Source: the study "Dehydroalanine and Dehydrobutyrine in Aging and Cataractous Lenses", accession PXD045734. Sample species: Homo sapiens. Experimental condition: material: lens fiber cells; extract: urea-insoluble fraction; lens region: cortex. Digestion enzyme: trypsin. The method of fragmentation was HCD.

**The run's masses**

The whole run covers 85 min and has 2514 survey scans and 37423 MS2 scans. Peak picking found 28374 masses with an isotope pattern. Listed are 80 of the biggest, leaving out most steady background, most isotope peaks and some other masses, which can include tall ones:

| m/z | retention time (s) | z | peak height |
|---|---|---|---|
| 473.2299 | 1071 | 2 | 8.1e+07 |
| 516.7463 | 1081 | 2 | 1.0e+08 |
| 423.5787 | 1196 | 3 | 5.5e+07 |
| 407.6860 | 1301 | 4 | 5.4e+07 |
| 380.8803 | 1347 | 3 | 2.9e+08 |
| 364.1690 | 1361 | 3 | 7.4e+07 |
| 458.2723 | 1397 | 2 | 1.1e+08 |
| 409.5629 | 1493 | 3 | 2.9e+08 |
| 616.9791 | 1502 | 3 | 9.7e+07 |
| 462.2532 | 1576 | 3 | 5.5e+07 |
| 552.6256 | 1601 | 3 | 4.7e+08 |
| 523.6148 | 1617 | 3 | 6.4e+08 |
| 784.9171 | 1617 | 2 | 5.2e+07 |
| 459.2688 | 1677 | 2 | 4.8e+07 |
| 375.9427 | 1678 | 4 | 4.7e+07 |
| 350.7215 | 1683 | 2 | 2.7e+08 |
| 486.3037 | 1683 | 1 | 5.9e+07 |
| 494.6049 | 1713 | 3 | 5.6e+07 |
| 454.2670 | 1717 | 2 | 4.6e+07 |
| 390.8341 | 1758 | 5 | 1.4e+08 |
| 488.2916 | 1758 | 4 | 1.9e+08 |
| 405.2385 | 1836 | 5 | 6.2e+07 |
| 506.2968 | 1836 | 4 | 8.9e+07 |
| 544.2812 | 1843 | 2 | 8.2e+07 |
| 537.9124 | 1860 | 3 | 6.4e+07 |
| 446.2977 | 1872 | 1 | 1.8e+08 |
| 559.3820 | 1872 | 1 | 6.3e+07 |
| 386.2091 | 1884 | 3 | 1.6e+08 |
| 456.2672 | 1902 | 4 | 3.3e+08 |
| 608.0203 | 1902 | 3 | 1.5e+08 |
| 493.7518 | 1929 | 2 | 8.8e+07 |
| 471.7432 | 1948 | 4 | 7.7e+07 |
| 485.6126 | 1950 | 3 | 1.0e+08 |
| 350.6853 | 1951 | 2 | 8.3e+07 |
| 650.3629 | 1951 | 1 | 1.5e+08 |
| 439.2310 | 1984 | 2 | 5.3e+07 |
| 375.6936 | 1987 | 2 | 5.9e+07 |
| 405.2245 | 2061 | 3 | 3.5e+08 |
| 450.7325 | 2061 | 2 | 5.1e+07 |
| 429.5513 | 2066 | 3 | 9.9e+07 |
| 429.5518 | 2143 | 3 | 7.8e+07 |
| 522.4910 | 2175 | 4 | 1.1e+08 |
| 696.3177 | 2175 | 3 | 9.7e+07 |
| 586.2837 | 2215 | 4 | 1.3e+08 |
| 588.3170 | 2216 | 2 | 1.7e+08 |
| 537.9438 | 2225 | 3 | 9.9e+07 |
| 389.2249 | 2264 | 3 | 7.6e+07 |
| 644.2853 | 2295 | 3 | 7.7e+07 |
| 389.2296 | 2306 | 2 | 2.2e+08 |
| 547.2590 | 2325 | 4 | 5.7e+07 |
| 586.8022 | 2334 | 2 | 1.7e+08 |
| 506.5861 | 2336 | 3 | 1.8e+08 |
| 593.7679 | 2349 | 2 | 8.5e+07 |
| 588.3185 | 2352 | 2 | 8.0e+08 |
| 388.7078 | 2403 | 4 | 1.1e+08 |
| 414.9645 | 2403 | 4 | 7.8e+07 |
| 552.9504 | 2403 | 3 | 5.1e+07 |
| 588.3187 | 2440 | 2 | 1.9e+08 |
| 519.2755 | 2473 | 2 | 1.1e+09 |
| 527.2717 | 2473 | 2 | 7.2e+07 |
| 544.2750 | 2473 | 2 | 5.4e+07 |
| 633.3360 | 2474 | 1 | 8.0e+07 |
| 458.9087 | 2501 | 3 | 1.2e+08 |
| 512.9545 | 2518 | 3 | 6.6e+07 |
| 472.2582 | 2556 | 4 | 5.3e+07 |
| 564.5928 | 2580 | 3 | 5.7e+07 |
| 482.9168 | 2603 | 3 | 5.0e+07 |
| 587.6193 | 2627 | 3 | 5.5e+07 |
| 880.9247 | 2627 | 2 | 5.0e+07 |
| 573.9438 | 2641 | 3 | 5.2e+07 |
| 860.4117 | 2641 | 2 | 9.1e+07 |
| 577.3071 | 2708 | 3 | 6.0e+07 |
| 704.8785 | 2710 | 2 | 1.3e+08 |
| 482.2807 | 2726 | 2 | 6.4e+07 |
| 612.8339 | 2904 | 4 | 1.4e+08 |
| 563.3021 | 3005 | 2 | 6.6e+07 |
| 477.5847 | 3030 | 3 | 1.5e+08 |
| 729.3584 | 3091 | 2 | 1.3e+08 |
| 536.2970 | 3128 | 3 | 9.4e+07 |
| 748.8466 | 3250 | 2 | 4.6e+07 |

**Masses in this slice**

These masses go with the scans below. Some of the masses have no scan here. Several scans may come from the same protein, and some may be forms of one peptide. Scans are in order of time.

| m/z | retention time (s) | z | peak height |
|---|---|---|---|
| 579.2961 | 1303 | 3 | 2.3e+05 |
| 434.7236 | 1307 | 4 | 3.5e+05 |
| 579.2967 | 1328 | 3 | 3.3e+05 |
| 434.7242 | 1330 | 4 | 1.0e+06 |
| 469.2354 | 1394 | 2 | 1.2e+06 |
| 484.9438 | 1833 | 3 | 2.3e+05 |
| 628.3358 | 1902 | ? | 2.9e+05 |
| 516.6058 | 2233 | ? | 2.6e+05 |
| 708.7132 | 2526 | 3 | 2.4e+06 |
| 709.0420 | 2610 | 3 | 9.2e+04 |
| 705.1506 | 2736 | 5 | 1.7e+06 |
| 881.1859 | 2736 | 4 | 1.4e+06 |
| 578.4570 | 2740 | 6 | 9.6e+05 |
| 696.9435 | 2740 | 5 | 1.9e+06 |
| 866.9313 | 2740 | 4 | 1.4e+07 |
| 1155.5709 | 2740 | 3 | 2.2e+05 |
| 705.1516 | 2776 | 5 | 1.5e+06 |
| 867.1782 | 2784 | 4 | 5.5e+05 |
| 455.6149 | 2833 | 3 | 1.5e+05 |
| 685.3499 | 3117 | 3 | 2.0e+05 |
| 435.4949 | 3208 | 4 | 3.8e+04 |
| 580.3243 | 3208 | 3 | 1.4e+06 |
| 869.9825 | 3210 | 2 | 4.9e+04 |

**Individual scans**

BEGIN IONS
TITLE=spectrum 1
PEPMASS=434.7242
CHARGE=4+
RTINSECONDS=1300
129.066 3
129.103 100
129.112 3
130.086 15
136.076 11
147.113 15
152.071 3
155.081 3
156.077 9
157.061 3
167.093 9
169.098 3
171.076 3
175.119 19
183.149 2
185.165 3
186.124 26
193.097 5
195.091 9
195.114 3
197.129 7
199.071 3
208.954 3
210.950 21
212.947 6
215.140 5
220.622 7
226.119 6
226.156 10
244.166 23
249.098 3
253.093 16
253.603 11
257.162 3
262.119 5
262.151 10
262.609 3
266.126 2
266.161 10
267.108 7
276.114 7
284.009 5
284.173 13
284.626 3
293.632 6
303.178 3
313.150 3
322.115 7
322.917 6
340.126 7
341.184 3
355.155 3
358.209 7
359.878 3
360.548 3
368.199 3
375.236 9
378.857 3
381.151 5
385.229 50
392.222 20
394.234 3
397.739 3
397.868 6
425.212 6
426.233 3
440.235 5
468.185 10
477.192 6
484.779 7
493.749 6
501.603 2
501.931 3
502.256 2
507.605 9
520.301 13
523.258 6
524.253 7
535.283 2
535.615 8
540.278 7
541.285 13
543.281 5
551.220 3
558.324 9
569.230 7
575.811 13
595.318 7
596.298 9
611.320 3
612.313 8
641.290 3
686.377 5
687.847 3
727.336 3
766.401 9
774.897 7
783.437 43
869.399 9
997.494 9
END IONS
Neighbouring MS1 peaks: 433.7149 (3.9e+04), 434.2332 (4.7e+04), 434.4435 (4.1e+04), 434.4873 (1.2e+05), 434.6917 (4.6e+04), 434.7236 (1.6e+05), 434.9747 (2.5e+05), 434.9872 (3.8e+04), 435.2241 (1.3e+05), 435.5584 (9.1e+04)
What each peak is:
| m/z | ion |
|---|---|
| 129.103 | y1-18 |
| 130.086 | y1-17 |
| 147.113 | y1 |
| 226.156 | y2-18 |
| 244.166 | y2 |
| 257.162 | int. AGK |
| 276.114 | b5-18^2 |
| 313.150 | int. PQS |
| 322.115 | b3-18 |
| 340.126 | b3 |
| 341.184 | y3-17 |
| 358.209 | y3 |
| 381.151 | int. DHQ |
| 392.222 | y7^2 |
| 426.233 | int. PQSL |
| 468.185 | b4 |
| 484.779 | y9^2 |
| 520.301 | y10^2 |
| 540.278 | int. PQSLN |
| 551.220 | b5-18 |
| 558.324 | y5 |
| 569.230 | b5 |
| 575.811 | y11-17^2 |
| 783.437 | y7 |
Peptide: SDHQTQAGKPQSLNPK
Confidence: 99%
Protein: Beta-crystallin B2 (CRYBB2, P43320)

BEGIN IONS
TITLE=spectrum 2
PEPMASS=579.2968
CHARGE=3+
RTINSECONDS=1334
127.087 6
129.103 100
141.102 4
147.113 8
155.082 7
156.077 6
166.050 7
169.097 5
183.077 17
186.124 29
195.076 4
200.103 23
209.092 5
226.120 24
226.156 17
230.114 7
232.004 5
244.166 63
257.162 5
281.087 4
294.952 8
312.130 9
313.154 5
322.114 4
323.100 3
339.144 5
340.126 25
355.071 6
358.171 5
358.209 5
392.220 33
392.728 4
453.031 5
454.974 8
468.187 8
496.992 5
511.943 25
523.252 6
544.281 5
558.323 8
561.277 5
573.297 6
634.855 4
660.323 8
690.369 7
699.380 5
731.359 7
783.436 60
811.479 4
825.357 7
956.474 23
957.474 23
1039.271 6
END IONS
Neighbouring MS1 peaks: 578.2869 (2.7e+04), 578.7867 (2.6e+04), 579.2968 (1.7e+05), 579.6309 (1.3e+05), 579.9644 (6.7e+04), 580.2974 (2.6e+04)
The same neutral mass as scan 1, in a different charge state. Shared peaks include that scan's b3, b4, y1, y2, y3, y5, y7 and y7^2.
What each peak is:
| m/z | ion |
|---|---|
| 129.103 | y1-18 |
| 147.113 | y1 |
| 226.156 | y2-18 |
| 244.166 | y2 |
| 257.162 | int. AGK |
| 312.130 | a3 |
| 313.154 | int. PQS |
| 322.114 | b3-18 |
| 340.126 | b3 |
| 358.171 | int. QTQ |
| 358.209 | y3 |
| 392.220 | y7^2 |
| 468.187 | b4 |
| 511.943 | y14^3 |
| 558.323 | y5 |
| 573.297 | precursor-18^3 |
| 634.855 | y12^2 |
| 690.369 | y13-17^2 |
| 783.436 | y7 |
| 825.357 | b8 |
Peptide: SDHQTQAGKPQSLNPK
Confidence: 99%
Protein: Beta-crystallin B2 (CRYBB2, P43320)

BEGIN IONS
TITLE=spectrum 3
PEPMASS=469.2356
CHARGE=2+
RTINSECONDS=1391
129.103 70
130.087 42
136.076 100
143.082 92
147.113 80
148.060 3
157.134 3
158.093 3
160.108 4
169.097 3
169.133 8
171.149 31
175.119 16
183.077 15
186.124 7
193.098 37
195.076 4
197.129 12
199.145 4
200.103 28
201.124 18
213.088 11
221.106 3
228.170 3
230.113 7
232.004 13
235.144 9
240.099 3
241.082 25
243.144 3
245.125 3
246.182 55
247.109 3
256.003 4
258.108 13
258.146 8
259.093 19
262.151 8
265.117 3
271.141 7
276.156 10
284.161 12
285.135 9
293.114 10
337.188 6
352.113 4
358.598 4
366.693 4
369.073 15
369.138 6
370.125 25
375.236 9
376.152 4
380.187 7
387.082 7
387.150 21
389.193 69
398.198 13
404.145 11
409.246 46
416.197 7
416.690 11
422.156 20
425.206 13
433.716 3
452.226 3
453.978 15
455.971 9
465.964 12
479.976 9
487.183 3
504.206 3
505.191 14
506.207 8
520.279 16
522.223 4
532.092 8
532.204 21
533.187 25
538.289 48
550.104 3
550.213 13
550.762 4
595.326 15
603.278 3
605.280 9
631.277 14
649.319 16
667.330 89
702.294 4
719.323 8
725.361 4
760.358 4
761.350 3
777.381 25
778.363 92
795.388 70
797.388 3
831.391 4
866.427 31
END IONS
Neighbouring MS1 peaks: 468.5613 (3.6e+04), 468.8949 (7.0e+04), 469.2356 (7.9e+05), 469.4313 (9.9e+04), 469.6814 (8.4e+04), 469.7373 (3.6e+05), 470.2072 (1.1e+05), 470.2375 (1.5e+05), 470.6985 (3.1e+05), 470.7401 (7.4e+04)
What each peak is:
| m/z | ion |
|---|---|
| 129.103 | y1-18 |
| 130.087 | y1-17 |
| 136.076 | imm Y |
| 143.082 | b2 |
| 147.113 | y1 |
| 200.103 | int. AQ |
| 228.170 | y2-18 |
| 230.113 | int. QE-28 |
| 240.099 | int. QE-18 |
| 241.082 | int. EE-18 |
| 243.144 | a3 |
| 246.182 | y2 |
| 258.108 | int. QE |
| 259.093 | int. EE |
| 265.117 | int. EY-28 |
| 271.141 | b3 |
| 293.114 | int. EY |
| 369.138 | int. QEE-18 |
| 387.150 | int. QEE |
| 389.193 | y6-18^2 |
| 398.198 | y6^2 |
| 404.145 | int. EEY-18 |
| 409.246 | y3 |
| 422.156 | int. EEY |
| 425.206 | y7-17^2 |
| 433.716 | y7^2 |
| 520.279 | y4-18 |
| 538.289 | y4 |
| 550.213 | int. QEEY |
| 649.319 | y5-18 |
| 667.330 | y5 |
| 777.381 | y6-18 |
| 778.363 | y6-17 |
| 795.388 | y6 |
| 866.427 | y7 |
Peptide: AAQEEYVK
Confidence: 99%
Protein: Fructose-bisphosphate aldolase A (ALDOA, P04075)

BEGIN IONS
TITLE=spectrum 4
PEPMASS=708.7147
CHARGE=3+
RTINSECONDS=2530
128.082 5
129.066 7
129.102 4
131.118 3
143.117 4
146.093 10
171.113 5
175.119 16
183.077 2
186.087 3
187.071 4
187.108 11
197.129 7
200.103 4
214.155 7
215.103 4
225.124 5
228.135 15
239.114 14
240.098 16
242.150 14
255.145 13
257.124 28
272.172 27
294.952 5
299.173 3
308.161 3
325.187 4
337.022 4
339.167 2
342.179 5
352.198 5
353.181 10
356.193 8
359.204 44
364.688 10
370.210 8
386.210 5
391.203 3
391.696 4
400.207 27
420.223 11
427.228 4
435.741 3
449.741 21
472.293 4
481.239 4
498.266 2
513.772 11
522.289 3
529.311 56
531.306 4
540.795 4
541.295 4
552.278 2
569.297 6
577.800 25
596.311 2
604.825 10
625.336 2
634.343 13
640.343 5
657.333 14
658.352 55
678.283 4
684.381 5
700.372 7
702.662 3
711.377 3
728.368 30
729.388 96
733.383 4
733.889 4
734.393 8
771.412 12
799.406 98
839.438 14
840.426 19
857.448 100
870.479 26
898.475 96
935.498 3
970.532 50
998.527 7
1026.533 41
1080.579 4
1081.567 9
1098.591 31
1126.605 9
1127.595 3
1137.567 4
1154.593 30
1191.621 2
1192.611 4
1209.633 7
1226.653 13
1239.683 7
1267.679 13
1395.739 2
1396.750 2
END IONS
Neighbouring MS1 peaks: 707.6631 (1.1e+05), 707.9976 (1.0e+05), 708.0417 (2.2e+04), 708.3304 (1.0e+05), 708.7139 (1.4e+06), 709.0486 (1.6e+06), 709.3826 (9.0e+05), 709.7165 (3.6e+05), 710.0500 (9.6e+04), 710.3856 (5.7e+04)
What each peak is:
| m/z | ion |
|---|---|
| 143.117 | int. AV-28 |
| 171.113 | int. AV |
| 175.119 | y1 |
| 186.087 | int. GQ |
| 187.071 | int. EG |
| 187.108 | a2 |
| 200.103 | int. QA |
| 214.155 | int. QL-28 |
| 215.103 | b2 |
| 228.135 | y4-17^2 |
| 242.150 | int. QL |
| 255.145 | y2-17 |
| 257.124 | int. QQ |
| 272.172 | y2 |
| 299.173 | int. AVQ |
| 342.179 | y3-17 |
| 356.193 | y7-18^2 |
| 359.204 | y3 |
| 364.688 | b7^2 |
| 370.210 | int. QQL |
| 391.203 | b8-18^2 |
| 391.696 | b8-17^2 |
| 400.207 | b8^2 |
| 420.223 | y8-18^2 |
| 427.228 | int. AVQQ |
| 449.741 | b9^2 |
| 472.293 | y4 |
| 498.266 | int. QQLQ |
| 513.772 | b10^2 |
| 529.311 | y5 |
| 540.795 | y10-18^2 |
| 541.295 | y10-18^2 iso1 |
| 577.800 | b11^2 |
| 604.825 | y11-18^2 |
| 625.336 | b12-18^2 |
| 634.343 | b12^2 |
| 640.343 | y6-18 |
| 657.333 | b6 |
| 658.352 | y6 |
| 700.372 | a7 |
| 711.377 | y7-18 |
| 728.368 | b7 |
| 729.388 | y7 |
| 733.889 | b14^2 |
| 734.393 | y14^2 |
| 771.412 | a8 |
| 799.406 | b8 |
| 839.438 | y8-18 |
| 840.426 | y8-17 |
| 857.448 | y8 |
| 870.479 | a9 |
| 898.475 | b9 |
| 970.532 | y9 |
| 1026.533 | b10 |
| 1080.579 | y10-18 |
| 1081.567 | y10-17 |
| 1098.591 | y10 |
| 1126.605 | a11 |
| 1137.567 | b11-17 |
| 1154.593 | b11 |
| 1209.633 | y11-17 |
| 1226.653 | y11 |
| 1239.683 | a12 |
| 1267.679 | b12 |
| 1395.739 | b13 |
| 1396.750 | y13 |
Peptide: DVTRGQAAVQQLQAEGLSPR
Confidence: 99%
Protein: Carbonyl reductase [NADPH] 1 (CBR1, P16152)

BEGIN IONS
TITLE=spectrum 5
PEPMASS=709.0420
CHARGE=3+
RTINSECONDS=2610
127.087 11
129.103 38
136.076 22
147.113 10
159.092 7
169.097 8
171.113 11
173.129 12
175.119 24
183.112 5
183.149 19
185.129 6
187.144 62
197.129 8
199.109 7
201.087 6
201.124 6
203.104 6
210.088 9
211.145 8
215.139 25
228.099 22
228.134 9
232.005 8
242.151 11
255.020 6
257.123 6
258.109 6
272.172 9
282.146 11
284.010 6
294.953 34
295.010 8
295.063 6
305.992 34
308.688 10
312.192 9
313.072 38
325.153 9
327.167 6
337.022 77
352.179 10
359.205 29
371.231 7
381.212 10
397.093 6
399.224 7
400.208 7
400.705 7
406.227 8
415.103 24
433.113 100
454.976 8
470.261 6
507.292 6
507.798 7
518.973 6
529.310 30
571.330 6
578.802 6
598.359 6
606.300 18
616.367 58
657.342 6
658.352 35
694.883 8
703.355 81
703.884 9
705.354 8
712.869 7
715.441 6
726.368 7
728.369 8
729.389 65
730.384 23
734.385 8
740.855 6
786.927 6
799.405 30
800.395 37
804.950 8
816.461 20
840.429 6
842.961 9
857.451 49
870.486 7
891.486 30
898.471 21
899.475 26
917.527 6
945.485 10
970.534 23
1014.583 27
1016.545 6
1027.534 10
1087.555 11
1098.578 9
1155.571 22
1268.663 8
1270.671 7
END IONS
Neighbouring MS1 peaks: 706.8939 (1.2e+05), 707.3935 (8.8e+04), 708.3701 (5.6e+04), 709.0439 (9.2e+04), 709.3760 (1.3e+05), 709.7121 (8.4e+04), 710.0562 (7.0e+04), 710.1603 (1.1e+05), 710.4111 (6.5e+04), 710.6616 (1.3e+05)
Relative to scan 4, the neutral mass is about 0.98 Da heavier. Recurring here: scan 4's y1, y2, y3, y5, y6, y7, y8 and y9. Shifted by that mass, divided by the ion's charge: that scan's b11 to 1155.571, b12 to 1268.663, b14^2 to 734.385.
What each peak is:
| m/z | ion |
|---|---|
| 175.119 | y1 |
| 228.134 | y4-17^2 |
| 242.151 | int. AAV |
| 257.123 | int. GQA |
| 258.109 | int. AEG |
| 272.172 | y2 |
| 359.205 | y3 |
| 400.208 | b8^2 |
| 400.705 | b8^2 iso1 |
| 470.261 | int. VQ(+0.98)QL |
| 529.310 | y5 |
| 658.352 | y6 |
| 728.369 | b7 |
| 729.389 | y7 |
| 734.385 | b14^2 |
| 799.405 | b8 |
| 840.429 | y8-17 |
| 857.451 | y8 |
| 870.486 | a9 |
| 898.471 | b9 |
| 970.534 | y9 |
| 1155.571 | b11 |
| 1268.663 | b12 |
Peptide: DVTRGQAAVQ(+0.98)QLQAEGLSPR
Confidence: 85%
Alternatives: DVTRGQAAVQQ(+0.98)LQAEGLSPR (prob. 10%)
Protein: Carbonyl reductase [NADPH] 1 (CBR1, P16152)

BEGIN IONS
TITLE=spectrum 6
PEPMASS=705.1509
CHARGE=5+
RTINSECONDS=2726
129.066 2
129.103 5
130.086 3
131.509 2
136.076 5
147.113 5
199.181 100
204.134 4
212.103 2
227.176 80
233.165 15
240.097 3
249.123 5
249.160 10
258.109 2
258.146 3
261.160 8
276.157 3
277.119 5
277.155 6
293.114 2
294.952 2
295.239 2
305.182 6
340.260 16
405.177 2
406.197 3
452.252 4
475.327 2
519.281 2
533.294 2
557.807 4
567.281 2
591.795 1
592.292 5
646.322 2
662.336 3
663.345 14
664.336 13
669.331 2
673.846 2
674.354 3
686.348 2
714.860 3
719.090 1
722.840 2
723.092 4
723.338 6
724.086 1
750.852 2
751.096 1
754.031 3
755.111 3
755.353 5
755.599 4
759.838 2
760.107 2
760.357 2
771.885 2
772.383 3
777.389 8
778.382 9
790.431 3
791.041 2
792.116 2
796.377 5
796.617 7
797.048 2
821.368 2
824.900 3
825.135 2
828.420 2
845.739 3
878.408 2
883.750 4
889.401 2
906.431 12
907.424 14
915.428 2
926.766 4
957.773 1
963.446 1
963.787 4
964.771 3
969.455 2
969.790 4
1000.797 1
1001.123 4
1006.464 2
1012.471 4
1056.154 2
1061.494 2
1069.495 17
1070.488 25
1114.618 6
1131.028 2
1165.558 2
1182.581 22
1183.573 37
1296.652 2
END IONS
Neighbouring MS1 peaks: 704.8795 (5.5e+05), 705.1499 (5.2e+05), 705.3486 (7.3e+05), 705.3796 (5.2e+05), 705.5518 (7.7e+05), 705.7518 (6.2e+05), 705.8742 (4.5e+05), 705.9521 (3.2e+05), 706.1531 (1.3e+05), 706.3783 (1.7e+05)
What each peak is:
| m/z | ion |
|---|---|
| 129.103 | y1-18 |
| 130.086 | y1-17 |
| 147.113 | y1 |
| 199.181 | a2 |
| 212.103 | int. PN |
| 227.176 | b2 |
| 233.165 | int. IF-28 |
| 240.097 | int. EQ-18 |
| 249.123 | int. FE-28 |
| 258.109 | int. EQ |
| 258.146 | y2-18 |
| 261.160 | int. IF |
| 276.157 | y2 |
| 277.119 | int. FE |
| 340.260 | b3 |
| 405.177 | int. FEQ |
| 533.294 | y5 |
| 557.807 | y10^2 |
| 662.336 | y6 |
| 686.348 | y12^2 |
| 714.860 | y13^2 |
| 754.031 | y20^3 |
| 771.885 | y14^2 |
| 772.383 | b13^2 |
| 790.431 | y7 |
| 828.420 | y15^2 |
| 845.739 | y22^3 |
| 883.750 | y23^3 |
| 926.766 | y24^3 |
| 969.455 | y25^3 |
| 969.790 | y25^3 iso1 |
| 1012.471 | y26^3 |
| 1061.494 | y27^3 |
| 1114.618 | y10 |
Peptide: IIIFEQENFQGHSH(+57.02)ELNGPC(+57.02)PNLKETGVEK
Confidence: 30%
Alternatives: IIIFEQENFQGH(+57.02)SHELNGPC(+57.02)PNLKETGVEK (prob. 15%); IIIFEQENFQGHSHE(+57.02)LNGPC(+57.02)PNLKETGVEK (prob. 10%); IIIFE(+57.02)QENFQGHSHELNGPC(+57.02)PNLKETGVEK (prob. 5%)
Protein: Beta-crystallin B2 (CRYBB2, P43320), if the peptide is right

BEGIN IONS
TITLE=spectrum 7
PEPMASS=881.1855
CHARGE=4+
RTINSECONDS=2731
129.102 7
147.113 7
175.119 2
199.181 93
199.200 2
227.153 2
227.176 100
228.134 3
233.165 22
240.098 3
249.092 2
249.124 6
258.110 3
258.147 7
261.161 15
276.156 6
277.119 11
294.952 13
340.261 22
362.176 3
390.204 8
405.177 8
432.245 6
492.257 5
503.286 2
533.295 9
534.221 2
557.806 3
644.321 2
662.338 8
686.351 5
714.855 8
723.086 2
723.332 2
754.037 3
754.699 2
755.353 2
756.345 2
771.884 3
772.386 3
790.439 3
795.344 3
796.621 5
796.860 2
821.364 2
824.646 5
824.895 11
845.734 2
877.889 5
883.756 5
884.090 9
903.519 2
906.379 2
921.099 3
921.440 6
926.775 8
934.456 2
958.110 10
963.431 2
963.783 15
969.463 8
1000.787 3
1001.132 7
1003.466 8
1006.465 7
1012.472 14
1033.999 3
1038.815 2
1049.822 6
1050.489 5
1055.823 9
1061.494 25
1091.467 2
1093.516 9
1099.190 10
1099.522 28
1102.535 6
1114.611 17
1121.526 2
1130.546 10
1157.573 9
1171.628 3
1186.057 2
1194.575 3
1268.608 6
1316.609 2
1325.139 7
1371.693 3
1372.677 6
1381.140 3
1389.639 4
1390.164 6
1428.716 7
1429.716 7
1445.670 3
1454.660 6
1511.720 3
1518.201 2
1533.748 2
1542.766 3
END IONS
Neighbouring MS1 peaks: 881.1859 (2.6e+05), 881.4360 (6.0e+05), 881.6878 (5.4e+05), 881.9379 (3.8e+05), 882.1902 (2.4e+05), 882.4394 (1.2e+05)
What each peak is:
| m/z | ion |
|---|---|
| 129.102 | y1-18 |
| 147.113 | y1 |
| 199.181 | a2 |
| 227.176 | b2 |
| 228.134 | int. LN |
| 233.165 | int. IF-28 |
| 240.098 | int. EQ-18 |
| 249.124 | int. FE-28 |
| 258.110 | int. EQ |
| 258.147 | y2-18 |
| 261.161 | int. IF |
| 276.156 | y2 |
| 277.119 | int. FE |
| 340.261 | b3 |
| 390.204 | int. IFE |
| 405.177 | int. FEQ |
| 432.245 | y4 |
| 503.286 | int. IIFE |
| 533.295 | y5 |
| 534.221 | int. FEQE |
| 557.806 | y10^2 |
| 644.321 | y6-18 |
| 662.338 | y6 |
| 686.351 | y12^2 |
| 714.855 | y13^2 |
| 754.037 | y20^3 |
| 771.884 | y14^2 |
| 772.386 | b13^2 |
| 790.439 | y7 |
| 824.646 | y28^4 |
| 824.895 | y28^4 iso1 |
| 845.734 | y22^3 |
| 883.756 | y23^3 |
| 884.090 | y23^3 iso1 |
| 903.519 | y8 |
| 926.775 | y24^3 |
| 969.463 | y25^3 |
| 1012.472 | y26^3 |
| 1061.494 | y27^3 |
| 1093.516 | y19-17^2 |
| 1099.190 | y28^3 |
| 1099.522 | y28^3 iso1 |
| 1114.611 | y10 |
| 1121.526 | y20-18^2 |
| 1130.546 | y20^2 |
| 1186.057 | y21-17^2 |
| 1194.575 | y21^2 |
| 1316.609 | y23-17^2 |
| 1325.139 | y23^2 |
| 1371.693 | y12 |
| 1381.140 | y24-17^2 |
| 1389.639 | y24^2 |
| 1428.716 | y13 |
| 1429.716 | y13 iso1 |
| 1518.201 | y26^2 |
| 1542.766 | y14 |
Peptide: IIIFEQENFQGHSH(+57.02)ELNGPC(+57.02)PNLKETGVEK
Confidence: 35%
Alternatives: IIIFEQENFQGH(+57.02)SHELNGPC(+57.02)PNLKETGVEK (prob. 25%); IIIFEQENFQGHSHE(+57.02)LNGPC(+57.02)PNLKETGVEK (prob. 15%)
Protein: Beta-crystallin B2 (CRYBB2, P43320), if the peptide is right

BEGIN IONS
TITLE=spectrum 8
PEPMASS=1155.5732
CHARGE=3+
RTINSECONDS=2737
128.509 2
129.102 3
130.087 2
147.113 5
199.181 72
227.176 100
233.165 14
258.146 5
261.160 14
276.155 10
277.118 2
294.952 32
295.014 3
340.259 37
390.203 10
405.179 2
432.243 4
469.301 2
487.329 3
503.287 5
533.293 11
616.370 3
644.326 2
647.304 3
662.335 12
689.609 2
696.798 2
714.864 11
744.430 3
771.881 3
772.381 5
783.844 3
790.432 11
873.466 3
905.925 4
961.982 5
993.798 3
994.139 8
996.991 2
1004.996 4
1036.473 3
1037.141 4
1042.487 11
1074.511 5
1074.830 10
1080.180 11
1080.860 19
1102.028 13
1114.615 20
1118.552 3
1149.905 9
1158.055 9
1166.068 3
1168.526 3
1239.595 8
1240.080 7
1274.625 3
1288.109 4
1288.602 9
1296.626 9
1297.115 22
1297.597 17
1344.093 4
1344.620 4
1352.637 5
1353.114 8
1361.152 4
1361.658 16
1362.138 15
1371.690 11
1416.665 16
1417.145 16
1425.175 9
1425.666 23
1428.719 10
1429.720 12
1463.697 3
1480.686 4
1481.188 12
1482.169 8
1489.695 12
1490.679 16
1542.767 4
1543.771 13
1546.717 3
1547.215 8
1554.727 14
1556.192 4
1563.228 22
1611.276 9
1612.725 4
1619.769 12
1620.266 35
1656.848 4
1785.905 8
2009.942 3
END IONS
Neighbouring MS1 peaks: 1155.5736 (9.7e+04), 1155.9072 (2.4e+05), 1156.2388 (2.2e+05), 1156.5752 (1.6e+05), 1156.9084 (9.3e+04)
What each peak is:
| m/z | ion |
|---|---|
| 129.102 | y1-18 |
| 130.087 | y1-17 |
| 147.113 | y1 |
| 199.181 | a2 |
| 227.176 | b2 |
| 233.165 | int. IF-28 |
| 258.146 | y2-18 |
| 261.160 | int. IF |
| 276.155 | y2 |
| 277.118 | int. FE |
| 340.259 | b3 |
| 390.203 | int. IFE |
| 405.179 | int. FEQ |
| 432.243 | y4 |
| 487.329 | b4 |
| 503.287 | int. IIFE |
| 533.293 | y5 |
| 616.370 | b5 |
| 644.326 | y6-18 |
| 662.335 | y6 |
| 714.864 | y13^2 |
| 744.430 | b6 |
| 771.881 | y14^2 |
| 772.381 | b13^2 |
| 790.432 | y7 |
| 873.466 | b7 |
| 961.982 | b16^2 |
| 1004.996 | y18^2 |
| 1042.487 | y27^3 |
| 1080.180 | y28^3 |
| 1102.028 | y20^2 |
| 1114.615 | y10 |
| 1149.905 | precursor-17^3 |
| 1166.068 | y21^2 |
| 1239.595 | y22^2 |
| 1274.625 | y11 |
| 1288.109 | y23-17^2 |
| 1288.602 | y23-17^2 iso1 |
| 1296.626 | y23^2 |
| 1352.637 | y24-17^2 |
| 1361.152 | y24^2 |
| 1371.690 | y12 |
| 1416.665 | y25-17^2 |
| 1425.175 | y25^2 |
| 1425.666 | y25^2 iso1 |
| 1428.719 | y13 |
| 1429.720 | y13 iso1 |
| 1480.686 | y26-18^2 |
| 1481.188 | y26-17^2 |
| 1489.695 | y26^2 |
| 1542.767 | y14 |
| 1543.771 | b13 |
| 1554.727 | y27-17^2 |
| 1563.228 | y27^2 |
| 1611.276 | y28-17^2 |
| 1619.769 | y28^2 |
| 1620.266 | y28^2 iso1 |
Peptide: IIIFEQENFQGHSHELNGPC(+57.02)PNLKETGVEK
Confidence: 99%
Protein: Beta-crystallin B2 (CRYBB2, P43320)

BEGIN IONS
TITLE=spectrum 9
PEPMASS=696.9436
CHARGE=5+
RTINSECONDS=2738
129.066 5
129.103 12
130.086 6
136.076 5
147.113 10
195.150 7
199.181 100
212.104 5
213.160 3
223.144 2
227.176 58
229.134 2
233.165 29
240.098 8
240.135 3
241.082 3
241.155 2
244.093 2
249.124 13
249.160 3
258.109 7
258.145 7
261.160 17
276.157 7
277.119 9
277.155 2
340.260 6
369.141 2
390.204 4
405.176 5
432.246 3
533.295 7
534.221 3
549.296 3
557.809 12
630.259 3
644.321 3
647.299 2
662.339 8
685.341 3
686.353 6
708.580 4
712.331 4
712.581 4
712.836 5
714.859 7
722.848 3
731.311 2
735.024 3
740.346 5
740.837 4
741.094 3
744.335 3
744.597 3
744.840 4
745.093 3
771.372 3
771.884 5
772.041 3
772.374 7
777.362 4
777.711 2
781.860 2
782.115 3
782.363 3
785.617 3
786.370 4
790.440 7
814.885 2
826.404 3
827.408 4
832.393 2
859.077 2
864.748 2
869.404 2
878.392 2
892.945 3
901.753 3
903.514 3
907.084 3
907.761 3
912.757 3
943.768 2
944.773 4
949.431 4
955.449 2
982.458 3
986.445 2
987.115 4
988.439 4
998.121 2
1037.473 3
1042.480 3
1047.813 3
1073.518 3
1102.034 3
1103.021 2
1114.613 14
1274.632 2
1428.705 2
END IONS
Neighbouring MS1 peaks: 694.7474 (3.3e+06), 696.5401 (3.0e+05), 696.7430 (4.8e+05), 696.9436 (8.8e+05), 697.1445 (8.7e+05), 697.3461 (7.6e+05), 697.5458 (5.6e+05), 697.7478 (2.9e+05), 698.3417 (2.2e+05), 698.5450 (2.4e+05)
What each peak is: none
Peptide: no reliable match

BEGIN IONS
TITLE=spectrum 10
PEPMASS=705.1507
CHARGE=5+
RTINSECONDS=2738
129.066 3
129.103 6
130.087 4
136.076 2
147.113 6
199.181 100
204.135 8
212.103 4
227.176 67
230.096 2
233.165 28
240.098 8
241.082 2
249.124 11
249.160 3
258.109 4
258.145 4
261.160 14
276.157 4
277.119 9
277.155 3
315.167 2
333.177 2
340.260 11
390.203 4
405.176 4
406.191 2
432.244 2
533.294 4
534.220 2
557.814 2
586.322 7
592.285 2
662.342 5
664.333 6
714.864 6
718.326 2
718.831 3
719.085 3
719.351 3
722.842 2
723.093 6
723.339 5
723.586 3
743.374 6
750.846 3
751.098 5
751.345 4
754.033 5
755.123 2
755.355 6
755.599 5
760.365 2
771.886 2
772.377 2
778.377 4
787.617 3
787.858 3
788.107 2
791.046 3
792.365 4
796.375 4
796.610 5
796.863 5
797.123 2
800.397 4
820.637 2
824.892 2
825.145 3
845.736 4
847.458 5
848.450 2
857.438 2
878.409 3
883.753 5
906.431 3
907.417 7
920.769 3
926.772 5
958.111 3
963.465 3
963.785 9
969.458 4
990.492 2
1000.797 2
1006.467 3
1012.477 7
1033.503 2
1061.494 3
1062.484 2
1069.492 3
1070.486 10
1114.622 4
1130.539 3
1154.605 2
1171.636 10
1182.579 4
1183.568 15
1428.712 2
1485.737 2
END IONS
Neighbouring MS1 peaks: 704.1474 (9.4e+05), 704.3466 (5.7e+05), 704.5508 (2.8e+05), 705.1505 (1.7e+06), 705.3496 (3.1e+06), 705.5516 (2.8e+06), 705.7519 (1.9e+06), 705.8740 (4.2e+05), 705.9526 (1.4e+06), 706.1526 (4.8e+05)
Relative to scan 8, this peptide measures about 57.02 Da heavier. The peaks in common include that scan's b2, b3, b13^2, y1, y2, y4, y5 and y6. Shifted by that mass, divided by the ion's charge: scan 8's y7 to 847.458, y10 to 1171.636, y12 to 1428.712, y13 to 1485.737, y13^2 to 743.374.
What each peak is:
| m/z | ion |
|---|---|
| 129.103 | y1-18 |
| 130.087 | y1-17 |
| 147.113 | y1 |
| 199.181 | a2 |
| 212.103 | int. PN |
| 227.176 | b2 |
| 233.165 | int. IF-28 |
| 240.098 | int. EQ-18 |
| 249.124 | int. FE-28 |
| 258.109 | int. EQ |
| 258.145 | y2-18 |
| 261.160 | int. IF |
| 276.157 | y2 |
| 277.119 | int. FE |
| 315.167 | int. K(+57.02)E |
| 340.260 | b3 |
| 390.203 | int. IFE |
| 405.176 | int. FEQ |
| 432.244 | y4 |
| 533.294 | y5 |
| 534.220 | int. FEQE |
| 586.322 | y10^2 |
| 662.342 | y6 |
| 714.864 | y12^2 |
| 743.374 | y13^2 |
| 754.033 | y20^3 |
| 772.377 | b13^2 |
| 800.397 | y14^2 |
| 845.736 | y22^3 |
| 847.458 | y7 |
| 883.753 | y23^3 |
| 926.772 | y24^3 |
| 969.458 | y25^3 |
| 1012.477 | y26^3 |
| 1033.503 | y18^2 |
| 1061.494 | y27^3 |
| 1130.539 | y20^2 |
| 1154.605 | y10-17 |
| 1171.636 | y10 |
| 1428.712 | y12 |
| 1485.737 | y13 |
Peptide: IIIFEQENFQGHSHELNGPC(+57.02)PNLK(+57.02)ETGVEK
Confidence: 60%
Alternatives: IIIFEQENFQGHSHELNGPC(+57.02)PNLKE(+57.02)TGVEK (prob. 15%)
Protein: Beta-crystallin B2 (CRYBB2, P43320), if the peptide is right

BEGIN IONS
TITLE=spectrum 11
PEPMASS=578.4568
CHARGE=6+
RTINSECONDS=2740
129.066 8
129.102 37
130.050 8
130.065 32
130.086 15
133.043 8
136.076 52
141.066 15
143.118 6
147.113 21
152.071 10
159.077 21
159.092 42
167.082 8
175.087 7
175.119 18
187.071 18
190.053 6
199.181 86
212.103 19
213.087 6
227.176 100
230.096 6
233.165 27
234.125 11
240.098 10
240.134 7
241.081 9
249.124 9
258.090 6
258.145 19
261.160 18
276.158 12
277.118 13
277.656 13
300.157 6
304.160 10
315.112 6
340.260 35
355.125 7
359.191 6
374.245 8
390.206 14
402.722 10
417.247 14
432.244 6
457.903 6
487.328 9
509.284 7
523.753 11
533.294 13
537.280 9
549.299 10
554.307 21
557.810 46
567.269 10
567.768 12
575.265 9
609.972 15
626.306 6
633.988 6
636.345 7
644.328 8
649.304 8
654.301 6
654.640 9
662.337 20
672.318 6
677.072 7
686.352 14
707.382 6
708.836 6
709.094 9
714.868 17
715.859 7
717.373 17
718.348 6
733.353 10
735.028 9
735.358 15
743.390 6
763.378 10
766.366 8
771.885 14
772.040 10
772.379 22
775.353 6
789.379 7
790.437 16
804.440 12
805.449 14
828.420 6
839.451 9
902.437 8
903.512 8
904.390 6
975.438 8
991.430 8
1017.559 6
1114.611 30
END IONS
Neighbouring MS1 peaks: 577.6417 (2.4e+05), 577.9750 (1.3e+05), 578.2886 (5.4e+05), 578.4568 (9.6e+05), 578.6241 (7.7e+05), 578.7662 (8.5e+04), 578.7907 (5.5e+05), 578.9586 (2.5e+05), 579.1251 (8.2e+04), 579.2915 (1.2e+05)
What each peak is:
| m/z | ion |
|---|---|
| 129.102 | y1-18 |
| 130.086 | y1-17 |
| 133.043 | imm C(cam) |
| 147.113 | y1 |
| 199.181 | a2 |
| 227.176 | b2 |
| 258.145 | y2-18 |
| 276.158 | y2 |
| 315.112 | int. GPC(+57.02) |
| 340.260 | b3 |
| 359.191 | int. KET |
| 374.245 | int. IIF |
| 390.206 | int. IFE |
| 432.244 | y4 |
| 457.903 | y12^3 |
| 487.328 | b4 |
| 509.284 | y9^2 |
| 533.294 | y5 |
| 549.299 | y10-17^2 |
| 557.810 | y10^2 |
| 644.328 | y6-18 |
| 662.337 | y6 |
| 686.352 | y12^2 |
| 714.868 | y13^2 |
| 735.028 | y20^3 |
| 735.358 | y20^3 iso1 |
| 763.378 | b13-18^2 |
| 771.885 | y14^2 |
| 772.379 | b13^2 |
| 790.437 | y7 |
| 828.420 | y15^2 |
| 903.512 | y8 |
| 1017.559 | y9 |
| 1114.611 | y10 |
Peptide: IIIFEQENFQGHSHELNGPC(+57.02)PNLKETGVEK at M+1
Confidence: 95%
Protein: Beta-crystallin B2 (CRYBB2, P43320)

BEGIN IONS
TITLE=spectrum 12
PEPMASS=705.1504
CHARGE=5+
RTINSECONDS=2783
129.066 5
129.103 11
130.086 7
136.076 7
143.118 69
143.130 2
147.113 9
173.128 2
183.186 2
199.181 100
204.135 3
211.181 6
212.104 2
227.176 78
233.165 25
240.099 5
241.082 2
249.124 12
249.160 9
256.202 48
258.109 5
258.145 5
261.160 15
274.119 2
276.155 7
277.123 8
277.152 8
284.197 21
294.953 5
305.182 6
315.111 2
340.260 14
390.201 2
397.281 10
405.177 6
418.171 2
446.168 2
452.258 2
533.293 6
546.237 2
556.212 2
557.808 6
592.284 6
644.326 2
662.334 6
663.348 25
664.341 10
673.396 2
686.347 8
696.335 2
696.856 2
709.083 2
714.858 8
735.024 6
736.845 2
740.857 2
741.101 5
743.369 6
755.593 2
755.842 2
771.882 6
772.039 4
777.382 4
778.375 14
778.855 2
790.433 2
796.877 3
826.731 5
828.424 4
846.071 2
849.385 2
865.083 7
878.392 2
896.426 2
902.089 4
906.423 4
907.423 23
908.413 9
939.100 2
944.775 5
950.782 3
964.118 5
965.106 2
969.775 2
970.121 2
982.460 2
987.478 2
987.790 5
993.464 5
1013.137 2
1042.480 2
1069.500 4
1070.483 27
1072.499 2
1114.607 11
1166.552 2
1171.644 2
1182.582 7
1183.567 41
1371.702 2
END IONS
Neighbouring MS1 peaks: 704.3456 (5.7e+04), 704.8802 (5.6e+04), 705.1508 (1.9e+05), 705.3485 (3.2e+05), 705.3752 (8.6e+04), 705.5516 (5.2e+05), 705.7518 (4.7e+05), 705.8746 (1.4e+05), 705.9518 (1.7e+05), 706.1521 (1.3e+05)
What each peak is:
| m/z | ion |
|---|---|
| 129.103 | y1-18 |
| 130.086 | y1-17 |
| 147.113 | y1 |
| 199.181 | a2 |
| 227.176 | b2 |
| 258.145 | y2-18 |
| 276.155 | y2 |
| 315.111 | int. GPC(+57.02) |
| 340.260 | b3 |
| 452.258 | y8^2 |
| 533.293 | y5 |
| 557.808 | y10^2 |
| 644.326 | y6-18 |
| 662.334 | y6 |
| 673.396 | b5 |
| 686.347 | y12^2 |
| 714.858 | y13^2 |
| 735.024 | y20^3 |
| 771.882 | y14^2 |
| 790.433 | y7 |
| 826.731 | y22^3 |
| 828.424 | y15^2 |
| 1114.607 | y10 |
| 1371.702 | y12 |
Peptide: IIIFE(+57.02)QENFQGHSHELNGPC(+57.02)PNLKETGVEK
Confidence: 25%
Alternatives: IIIFEQENFQGHSH(+57.02)ELNGPC(+57.02)PNLKETGVEK (prob. 10%); IIIFEQENFQGH(+57.02)SHELNGPC(+57.02)PNLKETGVEK (prob. 10%); (+57.02)-IIIFEQENFQGHSHELNGPC(+57.02)PNLKETGVEK (prob. 10%)
Protein: Beta-crystallin B2 (CRYBB2, P43320), if the peptide is right

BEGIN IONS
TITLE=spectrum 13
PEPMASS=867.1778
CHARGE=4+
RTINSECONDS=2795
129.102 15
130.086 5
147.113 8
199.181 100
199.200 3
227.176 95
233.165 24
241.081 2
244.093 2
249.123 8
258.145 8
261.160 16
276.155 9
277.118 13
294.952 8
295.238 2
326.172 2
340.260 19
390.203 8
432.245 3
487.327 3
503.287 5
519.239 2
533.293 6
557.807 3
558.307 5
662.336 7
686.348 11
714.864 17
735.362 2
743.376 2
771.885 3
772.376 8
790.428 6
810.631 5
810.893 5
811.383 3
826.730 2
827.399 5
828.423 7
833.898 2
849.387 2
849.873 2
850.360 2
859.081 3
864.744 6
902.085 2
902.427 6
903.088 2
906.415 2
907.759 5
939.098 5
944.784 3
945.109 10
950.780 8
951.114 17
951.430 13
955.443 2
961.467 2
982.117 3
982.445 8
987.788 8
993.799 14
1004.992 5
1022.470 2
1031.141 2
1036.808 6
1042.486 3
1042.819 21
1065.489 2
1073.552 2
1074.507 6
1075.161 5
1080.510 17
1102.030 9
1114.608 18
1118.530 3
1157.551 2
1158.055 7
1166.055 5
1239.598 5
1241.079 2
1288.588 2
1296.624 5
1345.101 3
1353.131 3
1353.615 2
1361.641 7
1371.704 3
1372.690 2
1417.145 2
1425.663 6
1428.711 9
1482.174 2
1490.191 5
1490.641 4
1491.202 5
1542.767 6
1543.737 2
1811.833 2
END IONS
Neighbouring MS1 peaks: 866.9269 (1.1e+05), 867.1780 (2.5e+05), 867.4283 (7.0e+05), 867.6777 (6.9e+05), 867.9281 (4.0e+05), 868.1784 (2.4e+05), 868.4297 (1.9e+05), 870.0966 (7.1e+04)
Relative to scan 8, this peptide measures about 0.98 Da heavier. The peaks in common include that scan's y13^2, y14, y14^2, y18^2, y20^2, y21^2, y22^2 and y23^2. Moved by the same mass, divided by the ion's charge: scan 8's y25^2 to 1425.663, y26^2 to 1490.191, y27^3 to 1042.819, y28^3 to 1080.510.
What each peak is:
| m/z | ion |
|---|---|
| 129.102 | y1-18 |
| 130.086 | y1-17 |
| 147.113 | y1 |
| 199.181 | a2 |
| 227.176 | b2 |
| 233.165 | int. IF-28 |
| 244.093 | int. EN |
| 249.123 | int. FE-28 |
| 258.145 | y2-18 |
| 261.160 | int. IF |
| 276.155 | y2 |
| 277.118 | int. FE |
| 340.260 | b3 |
| 390.203 | int. IFE |
| 432.245 | y4 |
| 487.327 | b4 |
| 503.287 | int. IIFE |
| 533.293 | y5 |
| 557.807 | y10^2 |
| 662.336 | y6 |
| 686.348 | y12^2 |
| 714.864 | y13^2 |
| 771.885 | y14^2 |
| 790.428 | y7 |
| 810.631 | y28^4 |
| 826.730 | y22^3 |
| 828.423 | y15^2 |
| 864.744 | y23^3 |
| 907.759 | y24^3 |
| 950.780 | y25^3 |
| 951.114 | y25^3 iso1 |
| 961.467 | y17^2 |
| 993.799 | y26^3 |
| 1004.992 | y18^2 |
| 1031.141 | b27^3 |
| 1042.819 | y27^3 |
| 1080.510 | y28^3 |
| 1102.030 | y20^2 |
| 1114.608 | y10 |
| 1118.530 | b9-17 |
| 1157.551 | y21-17^2 |
| 1166.055 | y21^2 |
| 1239.598 | y22^2 |
| 1296.624 | y23^2 |
| 1371.704 | y12 |
| 1417.145 | y25-17^2 |
| 1425.663 | y25^2 |
| 1428.711 | y13 |
| 1490.191 | y26^2 |
| 1542.767 | y14 |
Peptide: IIIFEQ(+0.98)ENFQGHSHELNGPC(+57.02)PNLKETGVEK
Confidence: 60%
Alternatives: IIIFEQEN(+0.98)FQGHSHELNGPC(+57.02)PNLKETGVEK (prob. 30%); IIIFEQENFQGHSHELNGPC(+57.02)PNLKETGVEK at M+1 (prob. 5%)
Protein: Beta-crystallin B2 (CRYBB2, P43320)

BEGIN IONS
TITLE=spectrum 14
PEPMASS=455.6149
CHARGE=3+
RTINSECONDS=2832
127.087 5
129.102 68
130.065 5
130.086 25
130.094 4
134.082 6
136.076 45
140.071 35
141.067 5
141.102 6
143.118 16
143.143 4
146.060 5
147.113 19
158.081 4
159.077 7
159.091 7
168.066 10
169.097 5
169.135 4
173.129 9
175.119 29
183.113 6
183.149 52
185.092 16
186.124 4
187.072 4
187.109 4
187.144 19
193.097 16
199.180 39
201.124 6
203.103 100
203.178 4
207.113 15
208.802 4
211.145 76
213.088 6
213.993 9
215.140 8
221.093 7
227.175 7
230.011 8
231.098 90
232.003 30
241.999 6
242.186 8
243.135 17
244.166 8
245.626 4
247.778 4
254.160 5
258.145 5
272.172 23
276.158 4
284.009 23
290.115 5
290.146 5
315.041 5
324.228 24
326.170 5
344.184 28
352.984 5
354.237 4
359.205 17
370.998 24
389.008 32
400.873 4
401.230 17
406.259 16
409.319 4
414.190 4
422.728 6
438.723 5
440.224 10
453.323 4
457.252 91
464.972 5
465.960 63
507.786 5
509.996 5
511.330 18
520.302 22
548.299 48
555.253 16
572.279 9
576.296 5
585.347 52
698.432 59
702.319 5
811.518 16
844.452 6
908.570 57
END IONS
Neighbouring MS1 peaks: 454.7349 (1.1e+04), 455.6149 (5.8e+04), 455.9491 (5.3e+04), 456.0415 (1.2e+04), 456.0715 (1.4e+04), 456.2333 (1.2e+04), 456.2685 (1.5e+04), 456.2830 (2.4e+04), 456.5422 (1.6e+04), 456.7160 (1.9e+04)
What each peak is:
| m/z | ion |
|---|---|
| 175.119 | y1 |
| 203.103 | a2 |
| 213.088 | b2-18 |
| 231.098 | b2 |
| 324.228 | int. LLP |
| 326.170 | b3-18 |
| 344.184 | b3 |
| 406.259 | y7^2 |
| 440.224 | y4-17 |
| 457.252 | y4 |
| 511.330 | y9^2 |
| 585.347 | y5 |
| 698.432 | y6 |
| 811.518 | y7 |
Peptide: TELLPLIKPQGR
Confidence: 99%
Protein: Carbonyl reductase [NADPH] 1 (CBR1, P16152)

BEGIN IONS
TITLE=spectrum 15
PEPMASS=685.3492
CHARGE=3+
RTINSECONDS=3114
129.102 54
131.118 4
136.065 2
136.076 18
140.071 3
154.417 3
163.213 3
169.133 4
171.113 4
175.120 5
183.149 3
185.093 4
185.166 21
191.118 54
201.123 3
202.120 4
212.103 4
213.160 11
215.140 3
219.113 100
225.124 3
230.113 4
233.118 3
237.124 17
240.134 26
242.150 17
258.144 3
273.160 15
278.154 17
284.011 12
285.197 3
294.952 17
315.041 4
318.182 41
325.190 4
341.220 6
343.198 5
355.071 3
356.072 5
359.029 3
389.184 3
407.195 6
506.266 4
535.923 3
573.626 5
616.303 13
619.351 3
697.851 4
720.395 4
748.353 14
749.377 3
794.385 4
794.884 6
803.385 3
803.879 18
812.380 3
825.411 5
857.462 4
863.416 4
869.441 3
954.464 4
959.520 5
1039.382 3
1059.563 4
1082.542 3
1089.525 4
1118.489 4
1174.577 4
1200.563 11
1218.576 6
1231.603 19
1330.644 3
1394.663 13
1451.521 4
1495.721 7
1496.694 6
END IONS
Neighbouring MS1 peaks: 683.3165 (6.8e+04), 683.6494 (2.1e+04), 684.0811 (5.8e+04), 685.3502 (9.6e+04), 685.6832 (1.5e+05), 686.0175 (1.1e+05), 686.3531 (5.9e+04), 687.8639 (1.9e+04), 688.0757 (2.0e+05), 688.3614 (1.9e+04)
What each peak is:
| m/z | ion |
|---|---|
| 136.076 | imm Y |
| 171.113 | int. AV |
| 185.166 | int. VL-28 |
| 191.118 | a2 |
| 202.120 | int. QT-28 |
| 212.103 | int. QT-18 |
| 213.160 | int. VL |
| 215.140 | int. TL |
| 219.113 | b2 |
| 230.113 | int. QT |
| 240.134 | int. EK-18 |
| 242.150 | int. LQ |
| 258.144 | int. EK |
| 278.154 | y2 |
| 318.182 | b3 |
| 325.190 | int. LQT-18 |
| 341.220 | int. VLQ |
| 343.198 | int. LQT |
| 389.184 | y3-18 |
| 407.195 | y3 |
| 506.266 | y4 |
| 616.303 | y11^2 |
| 619.351 | y5 |
| 720.395 | y6 |
| 748.353 | y13^2 |
| 803.385 | y14-18^2 |
| 803.879 | y14-17^2 |
| 812.380 | y14^2 |
| 857.462 | y7 |
| 1059.563 | y9 |
| 1174.577 | y10 |
| 1231.603 | y11 |
| 1394.663 | y12 |
| 1495.721 | y13 |
Peptide: FAVLQTYGDTTHTLVEKM
Confidence: 99%
Protein: 4-hydroxyphenylpyruvate dioxygenase (HPD, P32754)

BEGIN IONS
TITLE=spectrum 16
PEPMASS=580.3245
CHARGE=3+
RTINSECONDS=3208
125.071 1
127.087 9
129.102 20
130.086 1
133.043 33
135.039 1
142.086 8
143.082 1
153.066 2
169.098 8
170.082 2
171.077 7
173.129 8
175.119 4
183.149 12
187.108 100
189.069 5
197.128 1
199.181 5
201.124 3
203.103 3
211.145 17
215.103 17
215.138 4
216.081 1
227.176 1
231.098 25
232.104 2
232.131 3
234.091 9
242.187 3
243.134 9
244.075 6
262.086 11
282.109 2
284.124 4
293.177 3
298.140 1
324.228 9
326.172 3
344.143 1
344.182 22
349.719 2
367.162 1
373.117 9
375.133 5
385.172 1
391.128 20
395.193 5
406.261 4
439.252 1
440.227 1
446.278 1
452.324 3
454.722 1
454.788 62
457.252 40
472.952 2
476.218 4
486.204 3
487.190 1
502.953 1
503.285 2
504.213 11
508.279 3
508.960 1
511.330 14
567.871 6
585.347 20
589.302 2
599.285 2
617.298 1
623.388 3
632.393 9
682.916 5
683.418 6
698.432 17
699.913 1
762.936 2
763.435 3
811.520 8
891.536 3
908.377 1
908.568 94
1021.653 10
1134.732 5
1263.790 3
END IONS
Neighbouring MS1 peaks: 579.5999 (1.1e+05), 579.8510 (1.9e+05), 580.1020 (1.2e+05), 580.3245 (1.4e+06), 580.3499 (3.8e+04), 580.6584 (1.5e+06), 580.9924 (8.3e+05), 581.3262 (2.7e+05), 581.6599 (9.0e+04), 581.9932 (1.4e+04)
Compared with scan 14, this peptide measures about 374.13 Da heavier. The peaks in common include scan 14's y1, y4, y5, y6, y7, y7^2 and y9^2.
What each peak is:
| m/z | ion |
|---|---|
| 133.043 | imm C(cam) |
| 175.119 | y1 |
| 183.149 | int. LP-28 |
| 187.108 | a2 |
| 199.181 | int. LL-28 |
| 203.103 | int. TE-28 |
| 211.145 | int. LP |
| 215.103 | b2 |
| 215.138 | int. EL-28 |
| 227.176 | int. LL |
| 231.098 | int. TE |
| 234.091 | int. C(+57.02)T-28 |
| 242.187 | int. IK |
| 243.134 | int. EL |
| 244.075 | int. C(+57.02)T-18 |
| 262.086 | int. C(+57.02)T |
| 293.177 | y5^2 |
| 324.228 | int. LLP |
| 326.172 | int. TEL-18 |
| 344.182 | int. TEL |
| 349.719 | y6^2 |
| 373.117 | int. C(+57.02)TE-18 |
| 375.133 | b3 |
| 391.128 | int. C(+57.02)TE |
| 406.261 | y7^2 |
| 440.227 | y4-17 |
| 446.278 | y8-17^2 |
| 452.324 | int. PLIK |
| 454.788 | y8^2 |
| 457.252 | y4 |
| 504.213 | int. C(+57.02)TEL |
| 508.960 | y13^3 |
| 511.330 | y9^2 |
| 567.871 | y10^2 |
| 585.347 | y5 |
| 623.388 | y11-18^2 |
| 632.393 | y11^2 |
| 682.916 | y12^2 |
| 683.418 | y12^2 iso1 |
| 698.432 | y6 |
| 762.936 | y13^2 |
| 763.435 | y13^2 iso1 |
| 811.520 | y7 |
| 891.536 | y8-17 |
| 908.568 | y8 |
| 1021.653 | y9 |
| 1134.732 | y10 |
| 1263.790 | y11 |
Peptide: DVC(+57.02)TELLPLIKPQGR
Confidence: 99%
Protein: Carbonyl reductase [NADPH] 1 (CBR1, P16152)

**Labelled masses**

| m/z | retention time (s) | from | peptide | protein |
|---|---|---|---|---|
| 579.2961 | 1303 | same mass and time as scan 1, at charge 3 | SDHQTQAGKPQSLNPK | CRYBB2 |
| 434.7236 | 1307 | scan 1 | SDHQTQAGKPQSLNPK | CRYBB2 |
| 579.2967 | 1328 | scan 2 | SDHQTQAGKPQSLNPK | CRYBB2 |
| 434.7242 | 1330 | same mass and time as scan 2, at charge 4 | SDHQTQAGKPQSLNPK | CRYBB2 |
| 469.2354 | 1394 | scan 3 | AAQEEYVK | ALDOA |
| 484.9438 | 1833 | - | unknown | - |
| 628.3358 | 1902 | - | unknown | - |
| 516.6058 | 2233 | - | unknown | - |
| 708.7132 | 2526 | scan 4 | DVTRGQAAVQQLQAEGLSPR | CBR1 |
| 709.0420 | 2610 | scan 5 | DVTRGQAAVQ(+0.98)QLQAEGLSPR (site uncertain) | CBR1 |
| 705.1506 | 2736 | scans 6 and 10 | IIIFEQENFQGHSHELNGPC(+57.02)PNLK(+57.02)ETGVEK (uncertain) | CRYBB2, if the peptide is right |
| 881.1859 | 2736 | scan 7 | IIIFEQENFQGHSH(+57.02)ELNGPC(+57.02)PNLKETGVEK (only a guess) | CRYBB2, if the peptide is right |
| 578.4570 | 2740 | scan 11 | IIIFEQENFQGHSHELNGPC(+57.02)PNLKETGVEK at M+1 | CRYBB2 |
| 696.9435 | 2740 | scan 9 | unknown | - |
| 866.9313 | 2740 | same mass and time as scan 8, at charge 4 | IIIFEQENFQGHSHELNGPC(+57.02)PNLKETGVEK | CRYBB2 |
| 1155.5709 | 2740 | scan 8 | IIIFEQENFQGHSHELNGPC(+57.02)PNLKETGVEK | CRYBB2 |
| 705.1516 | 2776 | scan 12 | IIIFE(+57.02)QENFQGHSHELNGPC(+57.02)PNLKETGVEK (only a guess) | CRYBB2, if the peptide is right |
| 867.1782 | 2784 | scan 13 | IIIFEQ(+0.98)ENFQGHSHELNGPC(+57.02)PNLKETGVEK (modification uncertain) | CRYBB2 |
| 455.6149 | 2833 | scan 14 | TELLPLIKPQGR | CBR1 |
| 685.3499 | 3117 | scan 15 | FAVLQTYGDTTHTLVEKM | HPD |
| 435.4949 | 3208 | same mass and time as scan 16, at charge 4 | DVC(+57.02)TELLPLIKPQGR | CBR1 |
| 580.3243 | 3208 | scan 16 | DVC(+57.02)TELLPLIKPQGR | CBR1 |
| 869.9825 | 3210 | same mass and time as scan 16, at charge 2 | DVC(+57.02)TELLPLIKPQGR | CBR1 |

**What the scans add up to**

- Scans 1, 2, 8, 11 and 13: 2 peptides of Beta-crystallin B2 (CRYBB2, P43320). These scans cover residues 3-48 of its 205 residues. Scans 6, 7, 10 and 12 may belong here too.
- Scans 4, 5, 14 and 16: 3 peptides of Carbonyl reductase [NADPH] 1 (CBR1, P16152). These scans cover residues 39-58 and 120-134 of its 277 residues.